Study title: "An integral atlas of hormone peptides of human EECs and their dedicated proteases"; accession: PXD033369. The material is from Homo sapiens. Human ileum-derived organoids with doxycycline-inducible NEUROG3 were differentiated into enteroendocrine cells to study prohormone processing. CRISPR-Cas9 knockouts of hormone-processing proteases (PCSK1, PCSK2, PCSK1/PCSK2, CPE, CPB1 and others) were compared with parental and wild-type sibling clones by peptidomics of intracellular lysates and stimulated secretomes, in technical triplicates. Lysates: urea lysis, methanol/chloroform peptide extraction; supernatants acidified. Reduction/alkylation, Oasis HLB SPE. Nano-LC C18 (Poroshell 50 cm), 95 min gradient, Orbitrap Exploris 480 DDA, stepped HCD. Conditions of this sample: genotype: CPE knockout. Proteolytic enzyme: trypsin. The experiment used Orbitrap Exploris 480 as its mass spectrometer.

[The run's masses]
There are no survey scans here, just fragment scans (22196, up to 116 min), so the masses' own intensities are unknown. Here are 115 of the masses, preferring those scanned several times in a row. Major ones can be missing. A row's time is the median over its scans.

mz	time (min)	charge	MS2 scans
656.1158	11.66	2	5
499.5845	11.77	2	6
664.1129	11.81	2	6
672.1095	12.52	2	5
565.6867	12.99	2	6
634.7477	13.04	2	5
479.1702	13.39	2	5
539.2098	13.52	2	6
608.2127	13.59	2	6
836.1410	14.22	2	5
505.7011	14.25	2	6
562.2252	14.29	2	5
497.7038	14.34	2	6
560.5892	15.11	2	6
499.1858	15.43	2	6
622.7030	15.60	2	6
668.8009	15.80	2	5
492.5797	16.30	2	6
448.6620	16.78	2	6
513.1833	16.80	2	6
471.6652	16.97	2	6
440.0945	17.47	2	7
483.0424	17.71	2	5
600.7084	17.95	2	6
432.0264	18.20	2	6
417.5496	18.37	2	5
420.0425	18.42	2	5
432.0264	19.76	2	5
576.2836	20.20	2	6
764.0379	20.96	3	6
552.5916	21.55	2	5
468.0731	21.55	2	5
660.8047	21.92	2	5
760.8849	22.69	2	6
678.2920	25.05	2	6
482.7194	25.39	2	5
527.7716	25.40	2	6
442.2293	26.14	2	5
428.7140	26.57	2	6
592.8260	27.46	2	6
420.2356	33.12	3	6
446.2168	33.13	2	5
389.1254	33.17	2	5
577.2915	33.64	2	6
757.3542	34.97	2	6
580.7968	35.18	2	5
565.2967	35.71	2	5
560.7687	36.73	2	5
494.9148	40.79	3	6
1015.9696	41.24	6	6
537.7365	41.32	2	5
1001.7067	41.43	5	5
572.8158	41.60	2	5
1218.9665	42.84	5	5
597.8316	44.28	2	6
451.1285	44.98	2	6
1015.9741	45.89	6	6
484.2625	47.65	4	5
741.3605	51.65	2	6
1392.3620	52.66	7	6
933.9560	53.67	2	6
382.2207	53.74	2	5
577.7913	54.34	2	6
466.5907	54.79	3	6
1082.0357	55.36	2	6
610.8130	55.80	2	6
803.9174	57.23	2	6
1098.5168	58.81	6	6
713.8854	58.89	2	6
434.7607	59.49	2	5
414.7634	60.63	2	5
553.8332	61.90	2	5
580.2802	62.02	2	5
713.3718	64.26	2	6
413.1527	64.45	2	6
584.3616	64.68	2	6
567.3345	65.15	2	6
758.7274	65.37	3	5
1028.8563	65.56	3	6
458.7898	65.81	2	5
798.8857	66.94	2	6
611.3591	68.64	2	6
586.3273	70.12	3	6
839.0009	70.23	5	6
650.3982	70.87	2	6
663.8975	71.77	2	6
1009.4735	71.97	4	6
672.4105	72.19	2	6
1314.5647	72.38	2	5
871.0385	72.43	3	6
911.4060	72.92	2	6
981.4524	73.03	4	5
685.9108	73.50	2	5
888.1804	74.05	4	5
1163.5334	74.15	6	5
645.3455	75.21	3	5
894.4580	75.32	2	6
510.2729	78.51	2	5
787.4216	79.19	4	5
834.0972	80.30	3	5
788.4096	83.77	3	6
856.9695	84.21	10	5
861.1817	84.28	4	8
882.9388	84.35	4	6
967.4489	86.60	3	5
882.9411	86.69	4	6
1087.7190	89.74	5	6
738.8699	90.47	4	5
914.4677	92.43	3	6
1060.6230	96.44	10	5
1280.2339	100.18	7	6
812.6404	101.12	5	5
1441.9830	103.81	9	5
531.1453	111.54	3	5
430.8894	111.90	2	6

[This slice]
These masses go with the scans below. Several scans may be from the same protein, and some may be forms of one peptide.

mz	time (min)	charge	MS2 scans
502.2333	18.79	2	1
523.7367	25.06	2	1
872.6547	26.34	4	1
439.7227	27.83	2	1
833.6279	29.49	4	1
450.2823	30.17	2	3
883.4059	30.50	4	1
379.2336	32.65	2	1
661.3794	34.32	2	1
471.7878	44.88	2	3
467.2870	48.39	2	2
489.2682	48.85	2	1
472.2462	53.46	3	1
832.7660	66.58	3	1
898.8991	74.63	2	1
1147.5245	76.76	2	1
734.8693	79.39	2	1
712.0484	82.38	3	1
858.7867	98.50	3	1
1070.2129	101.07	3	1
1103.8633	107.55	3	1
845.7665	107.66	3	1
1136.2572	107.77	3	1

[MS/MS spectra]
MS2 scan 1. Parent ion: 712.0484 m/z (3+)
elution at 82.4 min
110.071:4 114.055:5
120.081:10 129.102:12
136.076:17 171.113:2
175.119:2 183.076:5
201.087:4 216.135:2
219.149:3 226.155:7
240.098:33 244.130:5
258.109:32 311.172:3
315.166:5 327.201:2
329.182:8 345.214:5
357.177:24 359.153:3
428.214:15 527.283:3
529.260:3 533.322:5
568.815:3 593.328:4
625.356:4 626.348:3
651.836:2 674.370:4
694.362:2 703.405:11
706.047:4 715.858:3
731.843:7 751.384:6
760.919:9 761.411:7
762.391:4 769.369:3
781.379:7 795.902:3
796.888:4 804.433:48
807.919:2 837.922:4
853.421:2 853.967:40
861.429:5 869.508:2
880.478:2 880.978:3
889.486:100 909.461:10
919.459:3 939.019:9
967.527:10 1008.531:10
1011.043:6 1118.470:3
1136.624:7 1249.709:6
Putative IDs:
1. [Acetyl]-ASGVAVSDGVIKVFNDMKVR - 0.99
Source protein: Cofilin-1 (CFL1, P23528)
Fragment annotation: 889.486 -> y16^2+, 804.433 -> y14^2+, 853.967 -> y15^2+, 240.098 -> b3-H2O, 258.109 -> b3, 357.177 -> b4, 428.214 -> b5, 703.405 -> y12^2+, 1008.531 -> y8, 967.527 -> y18^2+, 909.461 -> y7, 120.081 -> immonium F, 760.919 -> y13^2+, 939.019 -> y17^2+, 329.182 -> a4, 1136.624 -> y9, 1011.043 -> y19^2+, 1249.709 -> y10, 183.076 -> b2-H2O, 315.166 -> SGVA internal, 114.055 -> b1, 244.130 -> SGV internal, 533.322 -> y4, 674.370 -> y19^3+, 706.047 -> precursor-H2O^3+, 625.356 -> y10^2+, 762.391 -> y6, 201.087 -> b2, 626.348 -> y17^3+, 880.978 -> y16-NH3^2+, 527.283 -> b6, 568.815 -> y9^2+, 359.153 -> VSDG internal, 327.201 -> GVAV internal, 175.119 -> y1, 171.113 -> VA internal, 880.478 -> y16-H2O^2+

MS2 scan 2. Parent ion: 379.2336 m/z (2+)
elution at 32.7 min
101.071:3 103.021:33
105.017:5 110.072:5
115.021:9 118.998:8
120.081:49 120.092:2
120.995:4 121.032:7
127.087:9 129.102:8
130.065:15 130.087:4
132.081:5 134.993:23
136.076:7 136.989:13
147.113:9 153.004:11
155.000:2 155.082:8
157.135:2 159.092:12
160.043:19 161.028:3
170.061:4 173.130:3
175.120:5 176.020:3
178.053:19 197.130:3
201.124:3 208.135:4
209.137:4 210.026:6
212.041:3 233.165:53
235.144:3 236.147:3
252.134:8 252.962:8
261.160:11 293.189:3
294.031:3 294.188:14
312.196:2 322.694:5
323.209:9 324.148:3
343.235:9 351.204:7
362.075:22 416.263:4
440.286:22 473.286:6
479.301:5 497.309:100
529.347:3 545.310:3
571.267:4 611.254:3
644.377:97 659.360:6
Putative IDs:
1. IFGPPVK - 0.98
Source protein: GMP synthase [glutamine-hydrolyzing] (GMPS, P49915)
Fragment annotation: 497.309 -> y5, 644.377 -> y6, 233.165 -> a2, 120.081 -> immonium F, 440.286 -> y4, 261.160 -> b2, 343.235 -> y3, 147.113 -> y1, 127.087 -> GP-CO internal, 252.134 -> GPP internal, 155.082 -> GP internal, 129.102 -> y1-H2O, 351.204 -> GPPV internal, 322.694 -> y6^2+, 130.087 -> y1-NH3, 197.130 -> PV internal

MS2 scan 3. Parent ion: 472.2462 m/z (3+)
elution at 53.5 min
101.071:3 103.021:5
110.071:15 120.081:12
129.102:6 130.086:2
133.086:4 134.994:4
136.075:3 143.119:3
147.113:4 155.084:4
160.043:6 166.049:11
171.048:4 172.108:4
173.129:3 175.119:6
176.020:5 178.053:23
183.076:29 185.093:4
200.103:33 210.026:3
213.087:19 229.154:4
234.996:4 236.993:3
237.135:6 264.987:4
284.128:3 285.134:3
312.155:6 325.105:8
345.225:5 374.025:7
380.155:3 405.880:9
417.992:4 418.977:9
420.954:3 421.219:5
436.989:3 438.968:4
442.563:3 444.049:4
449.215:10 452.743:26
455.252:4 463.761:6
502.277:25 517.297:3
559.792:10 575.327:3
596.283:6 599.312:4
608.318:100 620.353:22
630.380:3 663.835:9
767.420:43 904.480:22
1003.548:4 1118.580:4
Putative IDs:
1. AQPDVHFFQGLR - 0.99
Source protein: Epidermal growth factor receptor kinase substrate 8-like protein 1 (EPS8L1, Q8TE68)
Fragment annotation: 608.318 -> y10^2+, 767.420 -> y6, 200.103 -> b2, 183.076 -> b2-NH3, 452.743 -> y7^2+, 502.277 -> y8^2+, 620.353 -> y5, 904.480 -> y7, 213.087 -> PD internal, 110.071 -> immonium H, 120.081 -> immonium F, 559.792 -> y9^2+, 449.215 -> PDVH internal, 405.880 -> y10^3+, 663.835 -> y11-NH3^2+, 312.155 -> PDV internal, 596.283 -> PDVHF internal, 237.135 -> VH internal, 175.119 -> y1, 345.225 -> y3, 599.312 -> y10-H2O^2+, 1003.548 -> y8, 172.108 -> a2, 1118.580 -> y9, 185.093 -> PD-CO internal, 285.134 -> HF internal, 101.071 -> immonium Q

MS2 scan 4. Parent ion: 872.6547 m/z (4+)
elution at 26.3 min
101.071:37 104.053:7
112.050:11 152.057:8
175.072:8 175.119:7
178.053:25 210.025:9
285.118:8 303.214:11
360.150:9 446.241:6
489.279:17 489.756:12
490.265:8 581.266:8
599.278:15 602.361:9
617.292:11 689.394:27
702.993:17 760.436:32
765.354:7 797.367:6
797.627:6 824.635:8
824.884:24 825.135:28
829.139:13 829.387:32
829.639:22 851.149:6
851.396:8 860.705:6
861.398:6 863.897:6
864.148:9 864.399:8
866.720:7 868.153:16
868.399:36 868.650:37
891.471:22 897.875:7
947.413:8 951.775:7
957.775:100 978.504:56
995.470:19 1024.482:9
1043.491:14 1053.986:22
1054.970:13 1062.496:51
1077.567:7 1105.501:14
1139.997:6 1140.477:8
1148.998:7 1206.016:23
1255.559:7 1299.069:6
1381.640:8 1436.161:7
Putative IDs:
1. SSQGGSLPSEEKGHPQEESEESNVSMASLGEKR - 0.99
Source protein: Secretogranin-1 (CHGB, P05060)
Fragment annotation: 957.775 -> y26^3+, 978.504 -> y9, 1062.496 -> y30^3+, 101.071 -> immonium Q, 868.399 -> b17^2+, 760.436 -> y7, 829.387 -> y31^4+ M+1, 689.394 -> y6, 1206.016 -> b23^2+, 1053.986 -> y19^2+, 891.471 -> y8, 829.639 -> y31^4+ M+2, 995.470 -> y27^3+, 489.279 -> y4, 702.993 -> y19^3+, 868.153 -> precursor-H2O^4+, 599.278 -> b7-H2O, 1043.491 -> y29^3+, 829.139 -> y31^4+, 489.756 -> y9^2+, 303.214 -> y2, 617.292 -> b7, 1024.482 -> y28^3+, 360.150 -> b4, 602.361 -> y5, 175.072 -> b2, 1381.640 -> b14, 285.118 -> b3-H2O, 1140.477 -> b22-NH3^2+, 175.119 -> y1, 1436.161 -> y26^2+, 104.053 -> immonium M, 1148.998 -> b22^2+, 1077.567 -> y10, 1255.559 -> b24^2+, 1139.997 -> b22-H2O^2+, 446.241 -> y8^2+, 1299.069 -> b25^2+

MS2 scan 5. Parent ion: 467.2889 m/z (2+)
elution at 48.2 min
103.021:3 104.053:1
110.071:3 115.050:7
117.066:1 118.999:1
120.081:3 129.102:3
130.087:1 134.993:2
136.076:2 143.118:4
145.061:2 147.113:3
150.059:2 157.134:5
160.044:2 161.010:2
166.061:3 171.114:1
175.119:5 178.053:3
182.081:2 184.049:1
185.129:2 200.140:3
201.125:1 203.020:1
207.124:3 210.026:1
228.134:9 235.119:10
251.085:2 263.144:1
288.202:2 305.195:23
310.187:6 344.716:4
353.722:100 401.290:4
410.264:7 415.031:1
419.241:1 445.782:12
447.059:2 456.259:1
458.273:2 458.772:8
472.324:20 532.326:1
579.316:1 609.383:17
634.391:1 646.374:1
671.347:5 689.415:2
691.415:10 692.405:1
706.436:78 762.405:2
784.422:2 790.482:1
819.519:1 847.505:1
Putative IDs: none found

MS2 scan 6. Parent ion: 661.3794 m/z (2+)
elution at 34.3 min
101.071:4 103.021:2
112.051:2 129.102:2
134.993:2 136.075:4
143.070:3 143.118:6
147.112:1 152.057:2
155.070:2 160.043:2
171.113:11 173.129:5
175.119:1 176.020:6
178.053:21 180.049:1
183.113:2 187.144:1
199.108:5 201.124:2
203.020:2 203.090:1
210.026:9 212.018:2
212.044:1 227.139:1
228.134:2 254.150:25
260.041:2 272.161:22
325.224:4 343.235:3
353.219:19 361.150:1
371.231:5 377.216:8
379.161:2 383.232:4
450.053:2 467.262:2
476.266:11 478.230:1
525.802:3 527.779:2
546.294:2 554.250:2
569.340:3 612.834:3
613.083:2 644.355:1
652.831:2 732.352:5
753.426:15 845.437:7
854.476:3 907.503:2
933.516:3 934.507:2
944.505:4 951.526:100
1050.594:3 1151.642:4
Putative IDs:
1. AVTVPTPSPTPVR - 0.99
Source protein: BAR/IMD domain-containing adapter protein 2-like 1 (BAIAP2L1, Q9UHR4)
Fragment annotation: 254.150 -> b3-H2O, 272.161 -> b3, 353.219 -> b4-H2O, 476.266 -> y9^2+, 171.113 -> b2, 377.216 -> y7^2+, 143.118 -> a2, 199.108 -> PT internal, 371.231 -> b4, 173.129 -> VT-CO internal, 1151.642 -> y11, 343.235 -> a4, 525.802 -> y10^2+, 854.476 -> y8, 1050.594 -> y10, 467.262 -> y9-H2O^2+, 201.124 -> VT internal, 183.113 -> VT-H2O internal, 934.507 -> y9-NH3, 175.119 -> y1

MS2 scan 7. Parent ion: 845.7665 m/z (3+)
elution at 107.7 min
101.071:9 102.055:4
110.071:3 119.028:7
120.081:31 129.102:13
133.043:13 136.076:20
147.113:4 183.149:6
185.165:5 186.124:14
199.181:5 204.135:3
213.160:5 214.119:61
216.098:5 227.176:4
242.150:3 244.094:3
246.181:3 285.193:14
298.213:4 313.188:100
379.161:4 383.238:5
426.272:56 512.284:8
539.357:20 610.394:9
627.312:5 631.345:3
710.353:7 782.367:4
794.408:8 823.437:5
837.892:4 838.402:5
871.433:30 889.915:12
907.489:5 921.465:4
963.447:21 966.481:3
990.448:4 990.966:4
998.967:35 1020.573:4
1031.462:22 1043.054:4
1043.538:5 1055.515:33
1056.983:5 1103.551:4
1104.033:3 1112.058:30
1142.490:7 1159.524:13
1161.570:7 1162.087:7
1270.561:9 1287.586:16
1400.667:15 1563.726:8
Putative IDs:
1. [Carbamyl]-GLVLIAFSQYLQQC[Carbamidomethyl]PFDEHVK - 0.90
Source protein: Albumin (ALB, P02769, Bos taurus), a common contaminant
Fragment annotation: 313.188 -> b3, 214.119 -> b2, 426.272 -> b4, 998.967 -> y16^2+, 1055.515 -> y17^2+, 120.081 -> immonium F, 871.433 -> y7, 1112.058 -> y18^2+, 1031.462 -> y8, 963.447 -> y15^2+, 136.076 -> immonium Y, 539.357 -> b5, 1287.586 -> y10, 1400.667 -> y11, 186.124 -> a2, 285.193 -> a3, 1159.524 -> y9, 133.043 -> immonium C(cam), 129.102 -> y1-H2O, 889.915 -> y14^2+, 1270.561 -> y10-NH3, 610.394 -> b6, 101.071 -> immonium Q, 512.284 -> y4, 1563.726 -> y12, 1142.490 -> y9-NH3, 627.312 -> y5, 213.160 -> LV internal, 185.165 -> LV-CO internal, 383.238 -> y3, 216.098 -> SQ internal, 199.181 -> LI-CO internal, 990.448 -> y16-NH3^2+, 227.176 -> LI internal, 102.055 -> immonium E, 782.367 -> y12^2+, 298.213 -> LIA internal, 147.113 -> y1, 379.161 -> SQY internal, 837.892 -> y13-NH3^2+, 110.071 -> immonium H, 242.150 -> LQ internal, 246.181 -> y2

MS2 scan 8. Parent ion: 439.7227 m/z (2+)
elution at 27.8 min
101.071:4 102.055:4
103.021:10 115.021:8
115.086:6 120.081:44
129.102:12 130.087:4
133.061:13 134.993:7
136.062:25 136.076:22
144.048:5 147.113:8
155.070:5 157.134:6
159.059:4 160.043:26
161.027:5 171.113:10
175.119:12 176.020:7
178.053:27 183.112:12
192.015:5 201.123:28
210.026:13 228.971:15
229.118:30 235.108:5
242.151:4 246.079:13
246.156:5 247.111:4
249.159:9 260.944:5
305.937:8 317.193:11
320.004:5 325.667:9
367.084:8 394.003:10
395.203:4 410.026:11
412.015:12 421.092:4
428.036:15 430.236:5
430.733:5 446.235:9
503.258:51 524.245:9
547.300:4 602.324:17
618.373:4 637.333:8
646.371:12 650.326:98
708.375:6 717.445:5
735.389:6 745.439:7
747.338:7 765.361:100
Putative IDs:
1. IDFGEAAR - 0.99
Source protein: Guanine nucleotide-binding protein G(i) subunit alpha-3 (GNAI3, P08754)
Fragment annotation: 765.361 -> y7, 650.326 -> y6, 503.258 -> y5, 120.081 -> immonium F, 229.118 -> b2, 201.123 -> a2, 175.119 -> y1, 317.193 -> y3, 325.667 -> y6^2+, 446.235 -> y4, 747.338 -> y7-H2O, 246.156 -> y2, 102.055 -> immonium E
Further peaks fit a co-eluting peptide: IGALEGYR (2+, m/z 439.74): 171.113 -> b2, 242.151 -> b3, 395.203 -> y3, 524.245 -> y4, 637.333 -> y5

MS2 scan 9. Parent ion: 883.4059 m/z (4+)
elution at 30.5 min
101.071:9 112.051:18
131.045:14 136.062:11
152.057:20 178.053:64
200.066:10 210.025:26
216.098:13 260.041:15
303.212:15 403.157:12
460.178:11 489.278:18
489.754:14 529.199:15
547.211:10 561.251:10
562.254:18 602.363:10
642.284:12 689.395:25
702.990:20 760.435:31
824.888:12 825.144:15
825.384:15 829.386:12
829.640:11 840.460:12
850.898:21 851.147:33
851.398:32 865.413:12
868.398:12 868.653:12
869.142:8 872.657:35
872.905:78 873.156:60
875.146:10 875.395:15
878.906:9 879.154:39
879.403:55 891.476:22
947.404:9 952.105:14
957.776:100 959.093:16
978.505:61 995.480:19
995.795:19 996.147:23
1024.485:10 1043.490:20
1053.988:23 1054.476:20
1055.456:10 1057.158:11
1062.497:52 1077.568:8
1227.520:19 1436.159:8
Against scan 4, the neutral mass is about 43.00 Da heavier. Recurring here: scan 4's y19^2+, y19^3+, y26^2+, y26^3+, y27^3+, y28^3+, y29^3+ and y30^3+. Moved by the same mass, divided by the ion's charge: scan 4's b4 to 403.157, b23^2+ to 1227.520.
Putative IDs:
1. [Carbamyl]-SSQGGSLPSEEKGHPQEESEESNVSMASLGEKR - 0.85
Source protein: Secretogranin-1 (CHGB, P05060)
Fragment annotation: 957.776 -> y26^3+, 978.505 -> y9, 879.403 -> precursor-NH3^4+ M+1, 1062.497 -> y30^3+, 879.154 -> precursor-NH3^4+, 851.147 -> y32^4+ M+1, 851.398 -> y32^4+ M+2, 760.435 -> y7, 689.395 -> y6, 1053.988 -> y19^2+, 891.476 -> y8, 850.898 -> y32^4+, 1043.490 -> y29^3+, 702.990 -> y19^3+, 1227.520 -> b23^2+, 995.480 -> y27^3+, 489.278 -> y4, 303.212 -> y2, 529.199 -> b6-H2O, 825.384 -> b16^2+, 489.754 -> y9^2+, 131.045 -> b1, 216.098 -> SQ internal, 868.398 -> y16-NH3^2+, 403.157 -> b4, 642.284 -> b7-H2O, 460.178 -> b5, 200.066 -> b2-H2O, 547.211 -> b6, 602.363 -> y5, 1024.485 -> y28^3+, 878.906 -> precursor-H2O^4+, 101.071 -> immonium Q, 1436.159 -> y26^2+, 1077.568 -> y10

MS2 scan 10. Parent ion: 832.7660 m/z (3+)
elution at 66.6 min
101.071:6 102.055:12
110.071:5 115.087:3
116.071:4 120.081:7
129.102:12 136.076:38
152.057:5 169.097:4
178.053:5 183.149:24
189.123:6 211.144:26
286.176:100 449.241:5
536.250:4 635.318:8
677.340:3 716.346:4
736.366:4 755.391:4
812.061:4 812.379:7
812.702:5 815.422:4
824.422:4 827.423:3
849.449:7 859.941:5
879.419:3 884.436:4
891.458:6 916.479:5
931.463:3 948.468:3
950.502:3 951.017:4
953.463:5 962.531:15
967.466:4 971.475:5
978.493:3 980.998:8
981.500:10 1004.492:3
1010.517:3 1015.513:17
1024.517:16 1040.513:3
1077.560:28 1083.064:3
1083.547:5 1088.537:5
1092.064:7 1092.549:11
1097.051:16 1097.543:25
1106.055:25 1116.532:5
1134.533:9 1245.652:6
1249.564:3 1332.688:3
Putative IDs:
1. VSPDHVTLLDPASKEELESYPLG - 0.99
Source protein: Epidermal growth factor receptor kinase substrate 8-like protein 1 (EPS8L1, Q8TE68)
Fragment annotation: 286.176 -> y3, 136.076 -> immonium Y, 1077.560 -> b10, 211.144 -> PL internal, 1106.055 -> b20^2+, 1097.543 -> b20-NH3^2+, 183.149 -> PL-CO internal, 1015.513 -> b19-H2O^2+, 1024.517 -> b19^2+, 1097.051 -> b20-H2O^2+, 962.531 -> b9, 102.055 -> immonium E, 981.500 -> b18^2+ M+1, 635.318 -> b6, 980.998 -> b18^2+, 849.449 -> b8, 1245.652 -> b12, 189.123 -> y2, 916.479 -> b17^2+, 449.241 -> y4, 110.071 -> immonium H, 859.941 -> b16^2+, 824.422 -> y15^2+, 169.097 -> b2-H2O, 736.366 -> b7, 536.250 -> b5, 1332.688 -> b13

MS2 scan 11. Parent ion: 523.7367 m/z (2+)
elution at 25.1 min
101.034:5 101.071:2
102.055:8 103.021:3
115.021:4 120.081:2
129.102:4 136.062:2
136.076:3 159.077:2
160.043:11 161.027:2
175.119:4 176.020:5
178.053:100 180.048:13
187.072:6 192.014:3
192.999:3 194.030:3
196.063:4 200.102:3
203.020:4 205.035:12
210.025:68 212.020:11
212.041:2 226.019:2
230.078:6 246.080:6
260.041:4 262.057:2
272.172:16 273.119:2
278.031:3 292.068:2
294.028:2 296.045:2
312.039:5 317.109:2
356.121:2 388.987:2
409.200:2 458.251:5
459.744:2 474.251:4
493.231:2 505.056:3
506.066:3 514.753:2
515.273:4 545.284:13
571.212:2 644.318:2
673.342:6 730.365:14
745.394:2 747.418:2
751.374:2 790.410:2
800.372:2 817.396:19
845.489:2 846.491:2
Putative IDs:
1. [Carbamyl]-GESGQSWPR - 0.85
Source protein: Prostaglandin E synthase 3 (PTGES3, Q15185)
Fragment annotation: 817.396 -> y7, 272.172 -> y2, 730.365 -> y6, 545.284 -> y4, 102.055 -> immonium E, 673.342 -> y5, 230.078 -> b2, 101.034 -> b1, 458.251 -> y3, 175.119 -> y1, 356.121 -> b4-H2O, 101.071 -> immonium Q, 317.109 -> b3, 273.119 -> SGQ internal, 800.372 -> y7-NH3, 571.212 -> b6-H2O, 409.200 -> y7^2+

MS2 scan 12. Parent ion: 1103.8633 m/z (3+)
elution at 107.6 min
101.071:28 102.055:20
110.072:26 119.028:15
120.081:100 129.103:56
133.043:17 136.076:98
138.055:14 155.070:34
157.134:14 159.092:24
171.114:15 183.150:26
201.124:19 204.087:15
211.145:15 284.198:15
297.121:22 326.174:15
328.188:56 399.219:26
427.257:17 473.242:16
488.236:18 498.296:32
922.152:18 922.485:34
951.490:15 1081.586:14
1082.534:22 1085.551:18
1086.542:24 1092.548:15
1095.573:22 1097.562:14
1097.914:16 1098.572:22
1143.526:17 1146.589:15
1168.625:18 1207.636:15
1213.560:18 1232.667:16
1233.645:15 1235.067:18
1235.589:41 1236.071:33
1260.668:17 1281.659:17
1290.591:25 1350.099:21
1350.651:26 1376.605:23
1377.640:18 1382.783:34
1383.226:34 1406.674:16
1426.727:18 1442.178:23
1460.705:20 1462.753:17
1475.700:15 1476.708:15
Putative IDs:
1. VDIVAIN[Deamidated]DPFIDLNYMVYMFQYDSTHGK - 0.65
Source protein: Glyceraldehyde-3-phosphate dehydrogenase (GAPDH, P04406), if the peptide is right
Fragment annotation: 120.081 -> immonium F, 136.076 -> immonium Y, 129.103 -> y1-H2O, 328.188 -> b3, 498.296 -> b5, 101.071 -> immonium Q, 110.072 -> immonium H, 1376.605 -> y11, 1442.178 -> y24^2+, 1350.099 -> y22^2+, 1426.727 -> b13, 1235.067 -> y20^2+, 1085.551 -> b10, 427.257 -> b4, 473.242 -> DPFI internal, 284.198 -> IVA internal

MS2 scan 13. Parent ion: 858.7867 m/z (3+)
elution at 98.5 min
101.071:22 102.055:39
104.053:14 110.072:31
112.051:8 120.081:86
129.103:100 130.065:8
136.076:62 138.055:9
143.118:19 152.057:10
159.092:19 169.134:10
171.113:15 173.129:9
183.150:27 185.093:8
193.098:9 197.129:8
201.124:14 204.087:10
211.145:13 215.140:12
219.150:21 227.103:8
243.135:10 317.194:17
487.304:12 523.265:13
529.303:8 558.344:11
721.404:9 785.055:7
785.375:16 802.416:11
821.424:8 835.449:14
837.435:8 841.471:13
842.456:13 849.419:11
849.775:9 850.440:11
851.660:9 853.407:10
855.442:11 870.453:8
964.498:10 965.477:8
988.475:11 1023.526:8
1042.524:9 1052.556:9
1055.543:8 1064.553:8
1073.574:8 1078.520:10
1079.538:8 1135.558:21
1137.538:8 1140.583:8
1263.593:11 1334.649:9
Putative IDs:
1. AVSSAIAQLLGEVAQGNENYAGIAAR at M+1 - 0.75
2. AVSSAIAQ[Deamidated]LLGEVAQGNENYAGIAAR - 0.10
Source protein: Talin-1 (TLN1, Q9Y490)
Fragment annotation (first sequence): 136.076 -> immonium Y, 102.055 -> immonium E, 101.071 -> immonium Q, 1135.558 -> y11, 143.118 -> a2, 317.194 -> y3, 171.113 -> b2, 835.449 -> y8, 841.471 -> b9, 487.304 -> y5, 1263.593 -> y12, 558.344 -> y6, 964.498 -> y9, 1078.520 -> y10, 721.404 -> y7, 1334.649 -> y13, 529.303 -> b6

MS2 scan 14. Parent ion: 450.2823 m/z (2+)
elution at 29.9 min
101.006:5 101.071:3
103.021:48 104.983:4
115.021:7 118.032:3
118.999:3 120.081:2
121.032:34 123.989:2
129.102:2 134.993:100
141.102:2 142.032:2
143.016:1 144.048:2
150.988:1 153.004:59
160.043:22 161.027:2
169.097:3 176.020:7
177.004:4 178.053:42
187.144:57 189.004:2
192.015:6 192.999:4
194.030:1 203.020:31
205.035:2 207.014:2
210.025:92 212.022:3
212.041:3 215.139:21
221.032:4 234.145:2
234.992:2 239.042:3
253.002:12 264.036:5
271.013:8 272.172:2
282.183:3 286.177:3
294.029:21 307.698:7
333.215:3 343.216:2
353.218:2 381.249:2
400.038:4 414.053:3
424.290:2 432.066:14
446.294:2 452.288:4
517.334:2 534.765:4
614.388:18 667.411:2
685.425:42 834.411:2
Putative IDs:
1. TIAPALVSK - 0.99
Source protein: Alpha-enolase (ENO1, P06733)
Fragment annotation: 187.144 -> a2, 685.425 -> y7, 215.139 -> b2, 614.388 -> y6, 307.698 -> y6^2+, 333.215 -> y3, 286.177 -> b3, 282.183 -> IAP internal, 343.216 -> y7^2+, 446.294 -> y4, 353.218 -> IAPA internal, 517.334 -> y5, 234.145 -> y2, 381.249 -> PALV internal, 129.102 -> y1-H2O, 667.411 -> y7-H2O

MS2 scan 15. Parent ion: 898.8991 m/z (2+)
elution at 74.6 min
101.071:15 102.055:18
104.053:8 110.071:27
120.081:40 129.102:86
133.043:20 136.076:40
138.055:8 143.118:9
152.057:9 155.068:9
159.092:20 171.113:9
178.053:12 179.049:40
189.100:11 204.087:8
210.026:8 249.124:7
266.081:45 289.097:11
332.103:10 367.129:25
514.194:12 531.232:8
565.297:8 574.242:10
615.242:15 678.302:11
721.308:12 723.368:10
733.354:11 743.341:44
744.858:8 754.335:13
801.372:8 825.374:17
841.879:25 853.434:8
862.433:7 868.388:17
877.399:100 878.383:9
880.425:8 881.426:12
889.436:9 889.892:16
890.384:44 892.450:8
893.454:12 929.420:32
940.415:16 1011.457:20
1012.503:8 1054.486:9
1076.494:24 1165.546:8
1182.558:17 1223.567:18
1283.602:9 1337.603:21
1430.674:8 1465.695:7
Putative IDs:
1. [Carbamyl]-AGC[Carbamidomethyl]KNFFWKTFTSC[Carbamidomethyl] - 0.80
Source protein: Somatostatin (SST, P61278), if the peptide is right
Fragment annotation: 266.081 -> y2, 890.384 -> precursor-NH3^2+, 743.341 -> y6, 120.081 -> immonium F, 179.049 -> y1, 929.420 -> y7, 841.879 -> y13^2+, 367.129 -> y3, 1076.494 -> y8, 1337.603 -> y10, 133.043 -> immonium C(cam), 159.092 -> immonium W, 1223.567 -> y9, 868.388 -> b7, 1182.558 -> b9, 889.892 -> precursor-H2O^2+, 615.242 -> y5, 721.308 -> b6, 514.194 -> y4, 733.354 -> y11^2+, 332.103 -> b3, 574.242 -> b5, 1283.602 -> b10, 801.372 -> b13-NH3^2+, 1430.674 -> b11, 249.124 -> TF internal, 1465.695 -> y11

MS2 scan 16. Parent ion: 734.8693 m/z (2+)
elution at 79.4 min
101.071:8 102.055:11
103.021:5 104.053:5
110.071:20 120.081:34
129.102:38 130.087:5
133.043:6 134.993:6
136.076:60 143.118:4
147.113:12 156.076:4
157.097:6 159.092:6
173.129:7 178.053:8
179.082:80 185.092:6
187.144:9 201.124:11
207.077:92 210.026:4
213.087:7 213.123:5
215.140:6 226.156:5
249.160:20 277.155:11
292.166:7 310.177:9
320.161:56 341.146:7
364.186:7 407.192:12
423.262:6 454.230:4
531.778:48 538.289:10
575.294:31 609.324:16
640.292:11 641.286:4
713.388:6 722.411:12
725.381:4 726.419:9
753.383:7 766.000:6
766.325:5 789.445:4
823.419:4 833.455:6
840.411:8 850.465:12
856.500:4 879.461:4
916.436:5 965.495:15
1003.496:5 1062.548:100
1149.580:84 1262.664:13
Putative IDs:
1. [Carbamyl]-YISPDQLADLYK - 0.85
Source protein: Alpha-enolase (ENO1, P06733)
Fragment annotation: 1062.548 -> y9, 207.077 -> b1, 1149.580 -> y10, 179.082 -> a1, 136.076 -> immonium Y, 320.161 -> b2, 531.778 -> y9^2+, 129.102 -> y1-H2O, 575.294 -> y10^2+, 249.160 -> LY-CO internal, 609.324 -> y5, 965.495 -> y8, 1262.664 -> y11, 407.192 -> b3, 850.465 -> y7, 722.411 -> y6, 147.113 -> y1, 640.292 -> PDQLAD internal, 277.155 -> LY internal, 201.124 -> IS internal, 538.289 -> y4, 310.177 -> y2, 101.071 -> immonium Q, 173.129 -> IS-CO internal, 341.146 -> PDQ internal, 292.166 -> a2, 213.087 -> PD internal, 157.097 -> SP-CO internal, 185.092 -> SP internal, 423.262 -> y3, 130.087 -> y1-NH3, 454.230 -> PDQL internal

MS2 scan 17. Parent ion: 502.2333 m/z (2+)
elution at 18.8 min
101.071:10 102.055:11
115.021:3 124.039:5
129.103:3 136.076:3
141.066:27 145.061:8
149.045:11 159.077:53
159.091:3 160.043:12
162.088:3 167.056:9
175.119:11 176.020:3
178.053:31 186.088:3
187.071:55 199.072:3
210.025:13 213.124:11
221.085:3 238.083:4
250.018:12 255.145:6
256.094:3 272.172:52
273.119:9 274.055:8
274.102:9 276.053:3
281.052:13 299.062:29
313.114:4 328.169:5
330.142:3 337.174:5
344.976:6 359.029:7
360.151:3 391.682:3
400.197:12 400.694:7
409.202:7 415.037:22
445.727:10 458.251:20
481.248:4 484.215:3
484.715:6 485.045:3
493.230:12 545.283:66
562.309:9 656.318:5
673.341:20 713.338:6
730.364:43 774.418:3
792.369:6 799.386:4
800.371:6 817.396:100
Against scan 11, this peptide measures about 43.01 Da lighter. The peaks in common include scan 11's y1, y2, y3, y4, y5, y6, y7 and y7^2+. Shifted by that mass: that scan's b2 to 187.071, b3 to 274.102.
Putative IDs:
1. GESGQSWPR - 0.99
Source protein: Prostaglandin E synthase 3 (PTGES3, Q15185)
Fragment annotation: 817.396 -> y7, 545.283 -> y4, 187.071 -> b2, 159.077 -> a2, 272.172 -> y2, 730.364 -> y6, 673.341 -> y5, 458.251 -> y3, 400.197 -> y7-H2O^2+, 493.230 -> precursor-H2O^2+, 175.119 -> y1, 102.055 -> immonium E, 101.071 -> immonium Q, 274.102 -> b3, 273.119 -> SGQ internal, 145.061 -> SG internal, 409.202 -> y7^2+, 713.338 -> y6-NH3, 800.371 -> y7-NH3, 255.145 -> y2-NH3, 328.169 -> y5-H2O^2+, 337.174 -> y5^2+, 656.318 -> y5-NH3, 799.386 -> y7-H2O, 313.114 -> b4-H2O, 186.088 -> GQ internal, 256.094 -> b3-H2O, 360.151 -> SGQS internal, 159.091 -> immonium W

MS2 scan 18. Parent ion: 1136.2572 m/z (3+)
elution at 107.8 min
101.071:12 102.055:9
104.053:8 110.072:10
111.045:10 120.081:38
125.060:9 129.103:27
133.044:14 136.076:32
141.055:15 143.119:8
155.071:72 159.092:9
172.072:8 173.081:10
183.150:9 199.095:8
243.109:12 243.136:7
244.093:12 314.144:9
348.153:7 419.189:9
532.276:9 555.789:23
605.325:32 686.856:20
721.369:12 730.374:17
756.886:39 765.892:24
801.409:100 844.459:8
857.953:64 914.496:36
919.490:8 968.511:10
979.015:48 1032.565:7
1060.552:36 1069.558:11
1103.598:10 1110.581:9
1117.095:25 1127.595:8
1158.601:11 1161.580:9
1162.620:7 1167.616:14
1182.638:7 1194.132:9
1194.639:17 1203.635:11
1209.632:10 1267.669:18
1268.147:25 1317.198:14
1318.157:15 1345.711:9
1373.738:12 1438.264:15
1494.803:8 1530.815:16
Putative IDs:
1. TTSHGRVGATAAVYSAAILEYLTAEVLELAGNAS - 0.99
Source protein: Histone H2A.Z (H2AZ1, P0C0S5) (or a close relative)
Fragment annotation: 801.409 -> b17^2+, 857.953 -> b18^2+, 979.015 -> b20^2+, 756.886 -> b16-H2O^2+, 914.496 -> b19^2+, 1060.552 -> b21^2+, 605.325 -> b13^2+, 136.076 -> immonium Y, 1117.095 -> b22^2+, 765.892 -> b16^2+, 555.789 -> b12^2+, 686.856 -> b14^2+, 1267.669 -> b25^2+, 730.374 -> b15^2+, 1194.639 -> b24-NH3^2+, 1438.264 -> b28^2+, 1167.616 -> b23^2+, 1317.198 -> b26^2+, 1373.738 -> b27^2+, 721.369 -> b7-H2O, 243.109 -> AGN internal, 1158.601 -> b23-H2O^2+, 1209.632 -> b13, 110.072 -> immonium H, 968.511 -> b10, 419.189 -> y5, 102.055 -> immonium E, 1110.581 -> b12, 532.276 -> y6, 1194.132 -> b24-H2O^2+, 172.072 -> GN internal, 1494.803 -> b29^2+, 348.153 -> y4, 243.136 -> LE internal

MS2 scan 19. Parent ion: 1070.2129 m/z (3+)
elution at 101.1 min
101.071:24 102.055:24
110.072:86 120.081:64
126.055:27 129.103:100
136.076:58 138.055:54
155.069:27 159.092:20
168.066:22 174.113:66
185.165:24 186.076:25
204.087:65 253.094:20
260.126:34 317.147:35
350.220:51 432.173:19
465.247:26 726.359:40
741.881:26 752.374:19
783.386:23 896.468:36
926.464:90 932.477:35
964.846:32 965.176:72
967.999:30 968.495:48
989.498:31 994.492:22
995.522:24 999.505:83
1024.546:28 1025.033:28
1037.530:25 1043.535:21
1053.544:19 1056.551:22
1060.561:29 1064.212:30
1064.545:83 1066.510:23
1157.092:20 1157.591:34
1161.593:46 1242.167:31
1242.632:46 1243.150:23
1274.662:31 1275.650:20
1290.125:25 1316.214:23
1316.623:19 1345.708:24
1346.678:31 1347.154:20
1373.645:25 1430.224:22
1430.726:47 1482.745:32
Putative IDs:
1. VIHDNFGIVEGLMTTVHAITATQKTVDGPSG - 0.90
Source protein: Glyceraldehyde-3-phosphate dehydrogenase (GAPDH, P04406)
Fragment annotation: 110.072 -> immonium H, 999.505 -> y29^3+, 1064.545 -> precursor-NH3^3+, 120.081 -> immonium F, 350.220 -> b3, 968.495 -> b18^2+ M+1, 1430.726 -> y28^2+ M+1, 1161.593 -> y12, 726.359 -> b6, 896.468 -> b8, 317.147 -> y4, 932.477 -> b17^2+, 260.126 -> y3, 1157.591 -> y23^2+ M+1, 1482.745 -> y15, 1274.662 -> y13, 989.498 -> y10, 1242.167 -> y25^2+, 1064.212 -> precursor-H2O^3+, 967.999 -> b18^2+, 1024.546 -> b19^2+, 741.881 -> y15^2+, 465.247 -> b4, 1345.708 -> y14, 101.071 -> immonium Q, 995.522 -> b9, 102.055 -> immonium E, 185.165 -> a2, 783.386 -> b7, 1430.224 -> y28^2+, 253.094 -> HD internal, 1157.092 -> y23^2+, 432.173 -> y5

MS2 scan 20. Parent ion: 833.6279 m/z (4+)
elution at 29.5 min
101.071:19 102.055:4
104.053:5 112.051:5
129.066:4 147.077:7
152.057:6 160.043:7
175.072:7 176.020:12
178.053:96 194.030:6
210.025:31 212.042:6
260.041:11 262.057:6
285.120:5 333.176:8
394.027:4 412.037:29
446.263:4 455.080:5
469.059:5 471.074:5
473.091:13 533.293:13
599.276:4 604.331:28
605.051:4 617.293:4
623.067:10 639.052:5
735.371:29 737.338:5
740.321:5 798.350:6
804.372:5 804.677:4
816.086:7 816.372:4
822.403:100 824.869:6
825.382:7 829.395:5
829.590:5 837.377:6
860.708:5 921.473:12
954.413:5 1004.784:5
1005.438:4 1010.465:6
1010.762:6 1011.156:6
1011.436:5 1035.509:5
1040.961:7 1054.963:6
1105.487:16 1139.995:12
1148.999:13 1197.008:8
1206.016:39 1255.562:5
Relative to scan 4, the neutral mass is about 156.11 Da lighter. Recurring here: scan 4's b2, b7, b22^2+, b23^2+ and b24^2+. Moved by the same mass: scan 4's y4 to 333.176 (y3 here), y5 to 446.263 (y4 here), y6 to 533.293 (y5 here), y7 to 604.331 (y6 here), y8 to 735.371 (y7 here).
Putative IDs:
1. SSQGGSLPSEEKGHPQEESEESNVSMASLGEK - 0.90
Source protein: Secretogranin-1 (CHGB, P05060)
Fragment annotation: 822.403 -> y8, 1206.016 -> b23^2+, 735.371 -> y7, 604.331 -> y6, 101.071 -> immonium Q, 1105.487 -> b21^2+, 1148.999 -> b22^2+, 533.293 -> y5, 921.473 -> y9, 1139.995 -> b22-H2O^2+, 1197.008 -> b23-H2O^2+, 333.176 -> y3, 147.077 -> a2, 1040.961 -> b20^2+, 175.072 -> b2, 837.377 -> b24^3+, 1010.465 -> y29^3+, 1035.509 -> y10, 104.053 -> immonium M, 285.120 -> b3-H2O, 1255.562 -> b24^2+, 102.055 -> immonium E, 599.276 -> b7-H2O, 446.263 -> y4, 617.293 -> b7

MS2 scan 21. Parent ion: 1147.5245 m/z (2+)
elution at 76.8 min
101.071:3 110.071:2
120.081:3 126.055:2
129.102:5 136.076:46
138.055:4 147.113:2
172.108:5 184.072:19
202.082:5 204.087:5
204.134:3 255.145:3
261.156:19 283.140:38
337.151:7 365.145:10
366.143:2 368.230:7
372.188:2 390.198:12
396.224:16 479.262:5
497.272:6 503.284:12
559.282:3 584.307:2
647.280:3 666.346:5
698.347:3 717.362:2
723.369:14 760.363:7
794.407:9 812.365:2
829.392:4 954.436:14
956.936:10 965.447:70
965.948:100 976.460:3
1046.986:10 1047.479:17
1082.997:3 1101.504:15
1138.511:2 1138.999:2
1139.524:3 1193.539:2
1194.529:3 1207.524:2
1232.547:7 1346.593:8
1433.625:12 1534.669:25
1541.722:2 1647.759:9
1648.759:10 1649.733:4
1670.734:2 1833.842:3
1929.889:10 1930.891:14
Putative IDs:
1. [Carbamyl]-SAYPGQITSNMFC[Carbamidomethyl]AGYLEGGK - 0.80
Source protein: Serine protease 1 (PRSS1, P00760, Bos taurus), a common contaminant, if the peptide is right
Fragment annotation: 965.948 -> y18^2+ M+1, 965.447 -> y18^2+, 136.076 -> immonium Y, 283.140 -> PGQ internal, 1534.669 -> y14, 261.156 -> y3, 184.072 -> b2-H2O, 1047.479 -> y19^2+ M+1, 396.224 -> PGQI internal, 1101.504 -> y10, 1930.891 -> y18 M+1, 954.436 -> y9, 723.369 -> y7, 1433.625 -> y13, 503.284 -> y5, 390.198 -> y4, 1648.759 -> y15 M+1, 956.936 -> y18-NH3^2+, 1929.889 -> y18, 1046.986 -> y19^2+, 365.145 -> b3, 794.407 -> y8, 1647.759 -> y15, 1346.593 -> y12, 1232.547 -> y11, 337.151 -> a3, 760.363 -> b7, 497.272 -> PGQIT internal, 129.102 -> y1-H2O, 202.082 -> b2, 666.346 -> y6, 204.134 -> y2, 120.081 -> immonium F, 101.071 -> immonium Q, 647.280 -> b6, 1138.511 -> precursor-H2O^2+, 372.188 -> y4-H2O, 147.113 -> y1, 1138.999 -> precursor-NH3^2+, 584.307 -> PGQITS internal

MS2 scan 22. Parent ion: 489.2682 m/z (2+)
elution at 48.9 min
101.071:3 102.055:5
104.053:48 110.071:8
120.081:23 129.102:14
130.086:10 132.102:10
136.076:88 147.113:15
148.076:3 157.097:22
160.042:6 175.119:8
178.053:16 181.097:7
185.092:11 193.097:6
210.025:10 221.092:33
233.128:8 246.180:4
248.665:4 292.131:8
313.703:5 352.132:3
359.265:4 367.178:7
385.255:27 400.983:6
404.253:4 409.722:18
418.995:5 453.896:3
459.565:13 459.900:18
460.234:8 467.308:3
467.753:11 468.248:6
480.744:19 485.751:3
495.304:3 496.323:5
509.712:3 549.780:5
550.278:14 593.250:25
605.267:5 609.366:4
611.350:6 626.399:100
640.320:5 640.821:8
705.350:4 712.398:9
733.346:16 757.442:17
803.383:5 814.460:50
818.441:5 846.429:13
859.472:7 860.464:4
Putative IDs:
1. YGMPRQIL - 0.95
Source protein: Transgelin-2 (TAGLN2, P37802)
Fragment annotation: 626.399 -> y5, 136.076 -> immonium Y, 814.460 -> y7, 104.053 -> immonium M, 221.092 -> b2, 757.442 -> y6, 733.346 -> b6, 846.429 -> b7, 132.102 -> y1, 367.178 -> b6^2+, 193.097 -> a2, 313.703 -> y5^2+, 705.350 -> a6, 352.132 -> b3, 495.304 -> PRQI internal, 101.071 -> immonium Q

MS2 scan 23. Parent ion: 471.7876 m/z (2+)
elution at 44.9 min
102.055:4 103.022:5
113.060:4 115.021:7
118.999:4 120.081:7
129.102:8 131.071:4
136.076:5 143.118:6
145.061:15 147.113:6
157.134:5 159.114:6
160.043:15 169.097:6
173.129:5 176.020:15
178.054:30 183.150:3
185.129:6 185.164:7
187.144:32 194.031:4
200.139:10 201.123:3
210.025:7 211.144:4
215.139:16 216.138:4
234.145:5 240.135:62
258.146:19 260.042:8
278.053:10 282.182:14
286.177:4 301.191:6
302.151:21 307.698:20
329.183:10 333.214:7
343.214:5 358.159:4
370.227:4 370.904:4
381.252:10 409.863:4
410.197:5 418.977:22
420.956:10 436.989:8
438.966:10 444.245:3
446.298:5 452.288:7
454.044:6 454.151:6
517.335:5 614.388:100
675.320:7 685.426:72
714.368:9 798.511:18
Relative to scan 14, the neutral mass is about 43.01 Da heavier. Shared peaks include that scan's y2, y3, y4, y5, y6, y6^2+, y7 and y7^2+. Shifted by that mass: scan 14's b2 to 258.146, b3 to 329.183.
Putative IDs:
1. [Carbamyl]-TIAPALVSK - 0.85
Source protein: Alpha-enolase (ENO1, P06733)
Fragment annotation: 614.388 -> y6, 685.426 -> y7, 240.135 -> b2-H2O, 307.698 -> y6^2+, 258.146 -> b2, 798.511 -> y8, 215.139 -> y4-NH3^2+, 145.061 -> b1, 282.182 -> IAP internal, 329.183 -> b3, 381.252 -> PALV internal, 129.102 -> y1-H2O, 333.214 -> y3, 185.129 -> IA internal, 301.191 -> a3, 169.097 -> AP internal, 147.113 -> y1, 157.134 -> IA-CO internal, 234.145 -> y2, 517.335 -> y5, 343.214 -> y7^2+, 446.298 -> y4

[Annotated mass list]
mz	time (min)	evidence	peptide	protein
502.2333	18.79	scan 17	GESGQSWPR	PTGES3
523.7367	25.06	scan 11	[Carbamyl]-GESGQSWPR	PTGES3
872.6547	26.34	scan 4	SSQGGSLPSEEKGHPQEESEESNVSMASLGEKR	CHGB
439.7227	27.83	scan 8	IDFGEAAR	GNAI3
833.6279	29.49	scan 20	SSQGGSLPSEEKGHPQEESEESNVSMASLGEK	CHGB
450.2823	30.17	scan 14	TIAPALVSK	ENO1
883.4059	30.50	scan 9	[Carbamyl]-SSQGGSLPSEEKGHPQEESEESNVSMASLGEKR	CHGB
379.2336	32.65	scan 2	IFGPPVK	GMPS
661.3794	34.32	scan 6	AVTVPTPSPTPVR	BAIAP2L1
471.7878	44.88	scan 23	[Carbamyl]-TIAPALVSK	ENO1
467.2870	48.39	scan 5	unassigned	-
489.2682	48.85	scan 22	YGMPRQIL	TAGLN2
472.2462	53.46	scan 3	AQPDVHFFQGLR	EPS8L1
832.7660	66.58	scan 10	VSPDHVTLLDPASKEELESYPLG	EPS8L1
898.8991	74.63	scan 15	[Carbamyl]-AGC[Carbamidomethyl]KNFFWKTFTSC[Carbamidomethyl] (uncertain)	SST, if the peptide is right
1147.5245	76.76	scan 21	[Carbamyl]-SAYPGQITSNMFC[Carbamidomethyl]AGYLEGGK (uncertain)	PRSS1 of Bos taurus, a contaminant, if the peptide is right
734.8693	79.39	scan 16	[Carbamyl]-YISPDQLADLYK	ENO1
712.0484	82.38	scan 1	[Acetyl]-ASGVAVSDGVIKVFNDMKVR	CFL1
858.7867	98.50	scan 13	AVSSAIAQLLGEVAQGNENYAGIAAR at M+1 (uncertain)	TLN1
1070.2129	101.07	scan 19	VIHDNFGIVEGLMTTVHAITATQKTVDGPSG	GAPDH
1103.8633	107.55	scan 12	VDIVAIN[Deamidated]DPFIDLNYMVYMFQYDSTHGK (uncertain)	GAPDH, if the peptide is right
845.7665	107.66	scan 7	[Carbamyl]-GLVLIAFSQYLQQC[Carbamidomethyl]PFDEHVK	ALB of Bos taurus, a contaminant
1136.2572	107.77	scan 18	TTSHGRVGATAAVYSAAILEYLTAEVLELAGNAS	H2AZ1 (or a close relative)

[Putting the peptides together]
- Scans 3 and 10: 2 peptides of Epidermal growth factor receptor kinase substrate 8-like protein 1 (EPS8L1, Q8TE68). These scans cover residues 80-102 and 130-141 of its 723 residues.
- Scans 4, 9 and 20: 2 peptides of Secretogranin-1 (CHGB, P05060). These scans cover residues 293-325 of its 677 residues.
- Scans 14, 16 and 23: 2 peptides of Alpha-enolase (ENO1, P06733). These scans cover residues 72-80 and 270-281 of its 434 residues.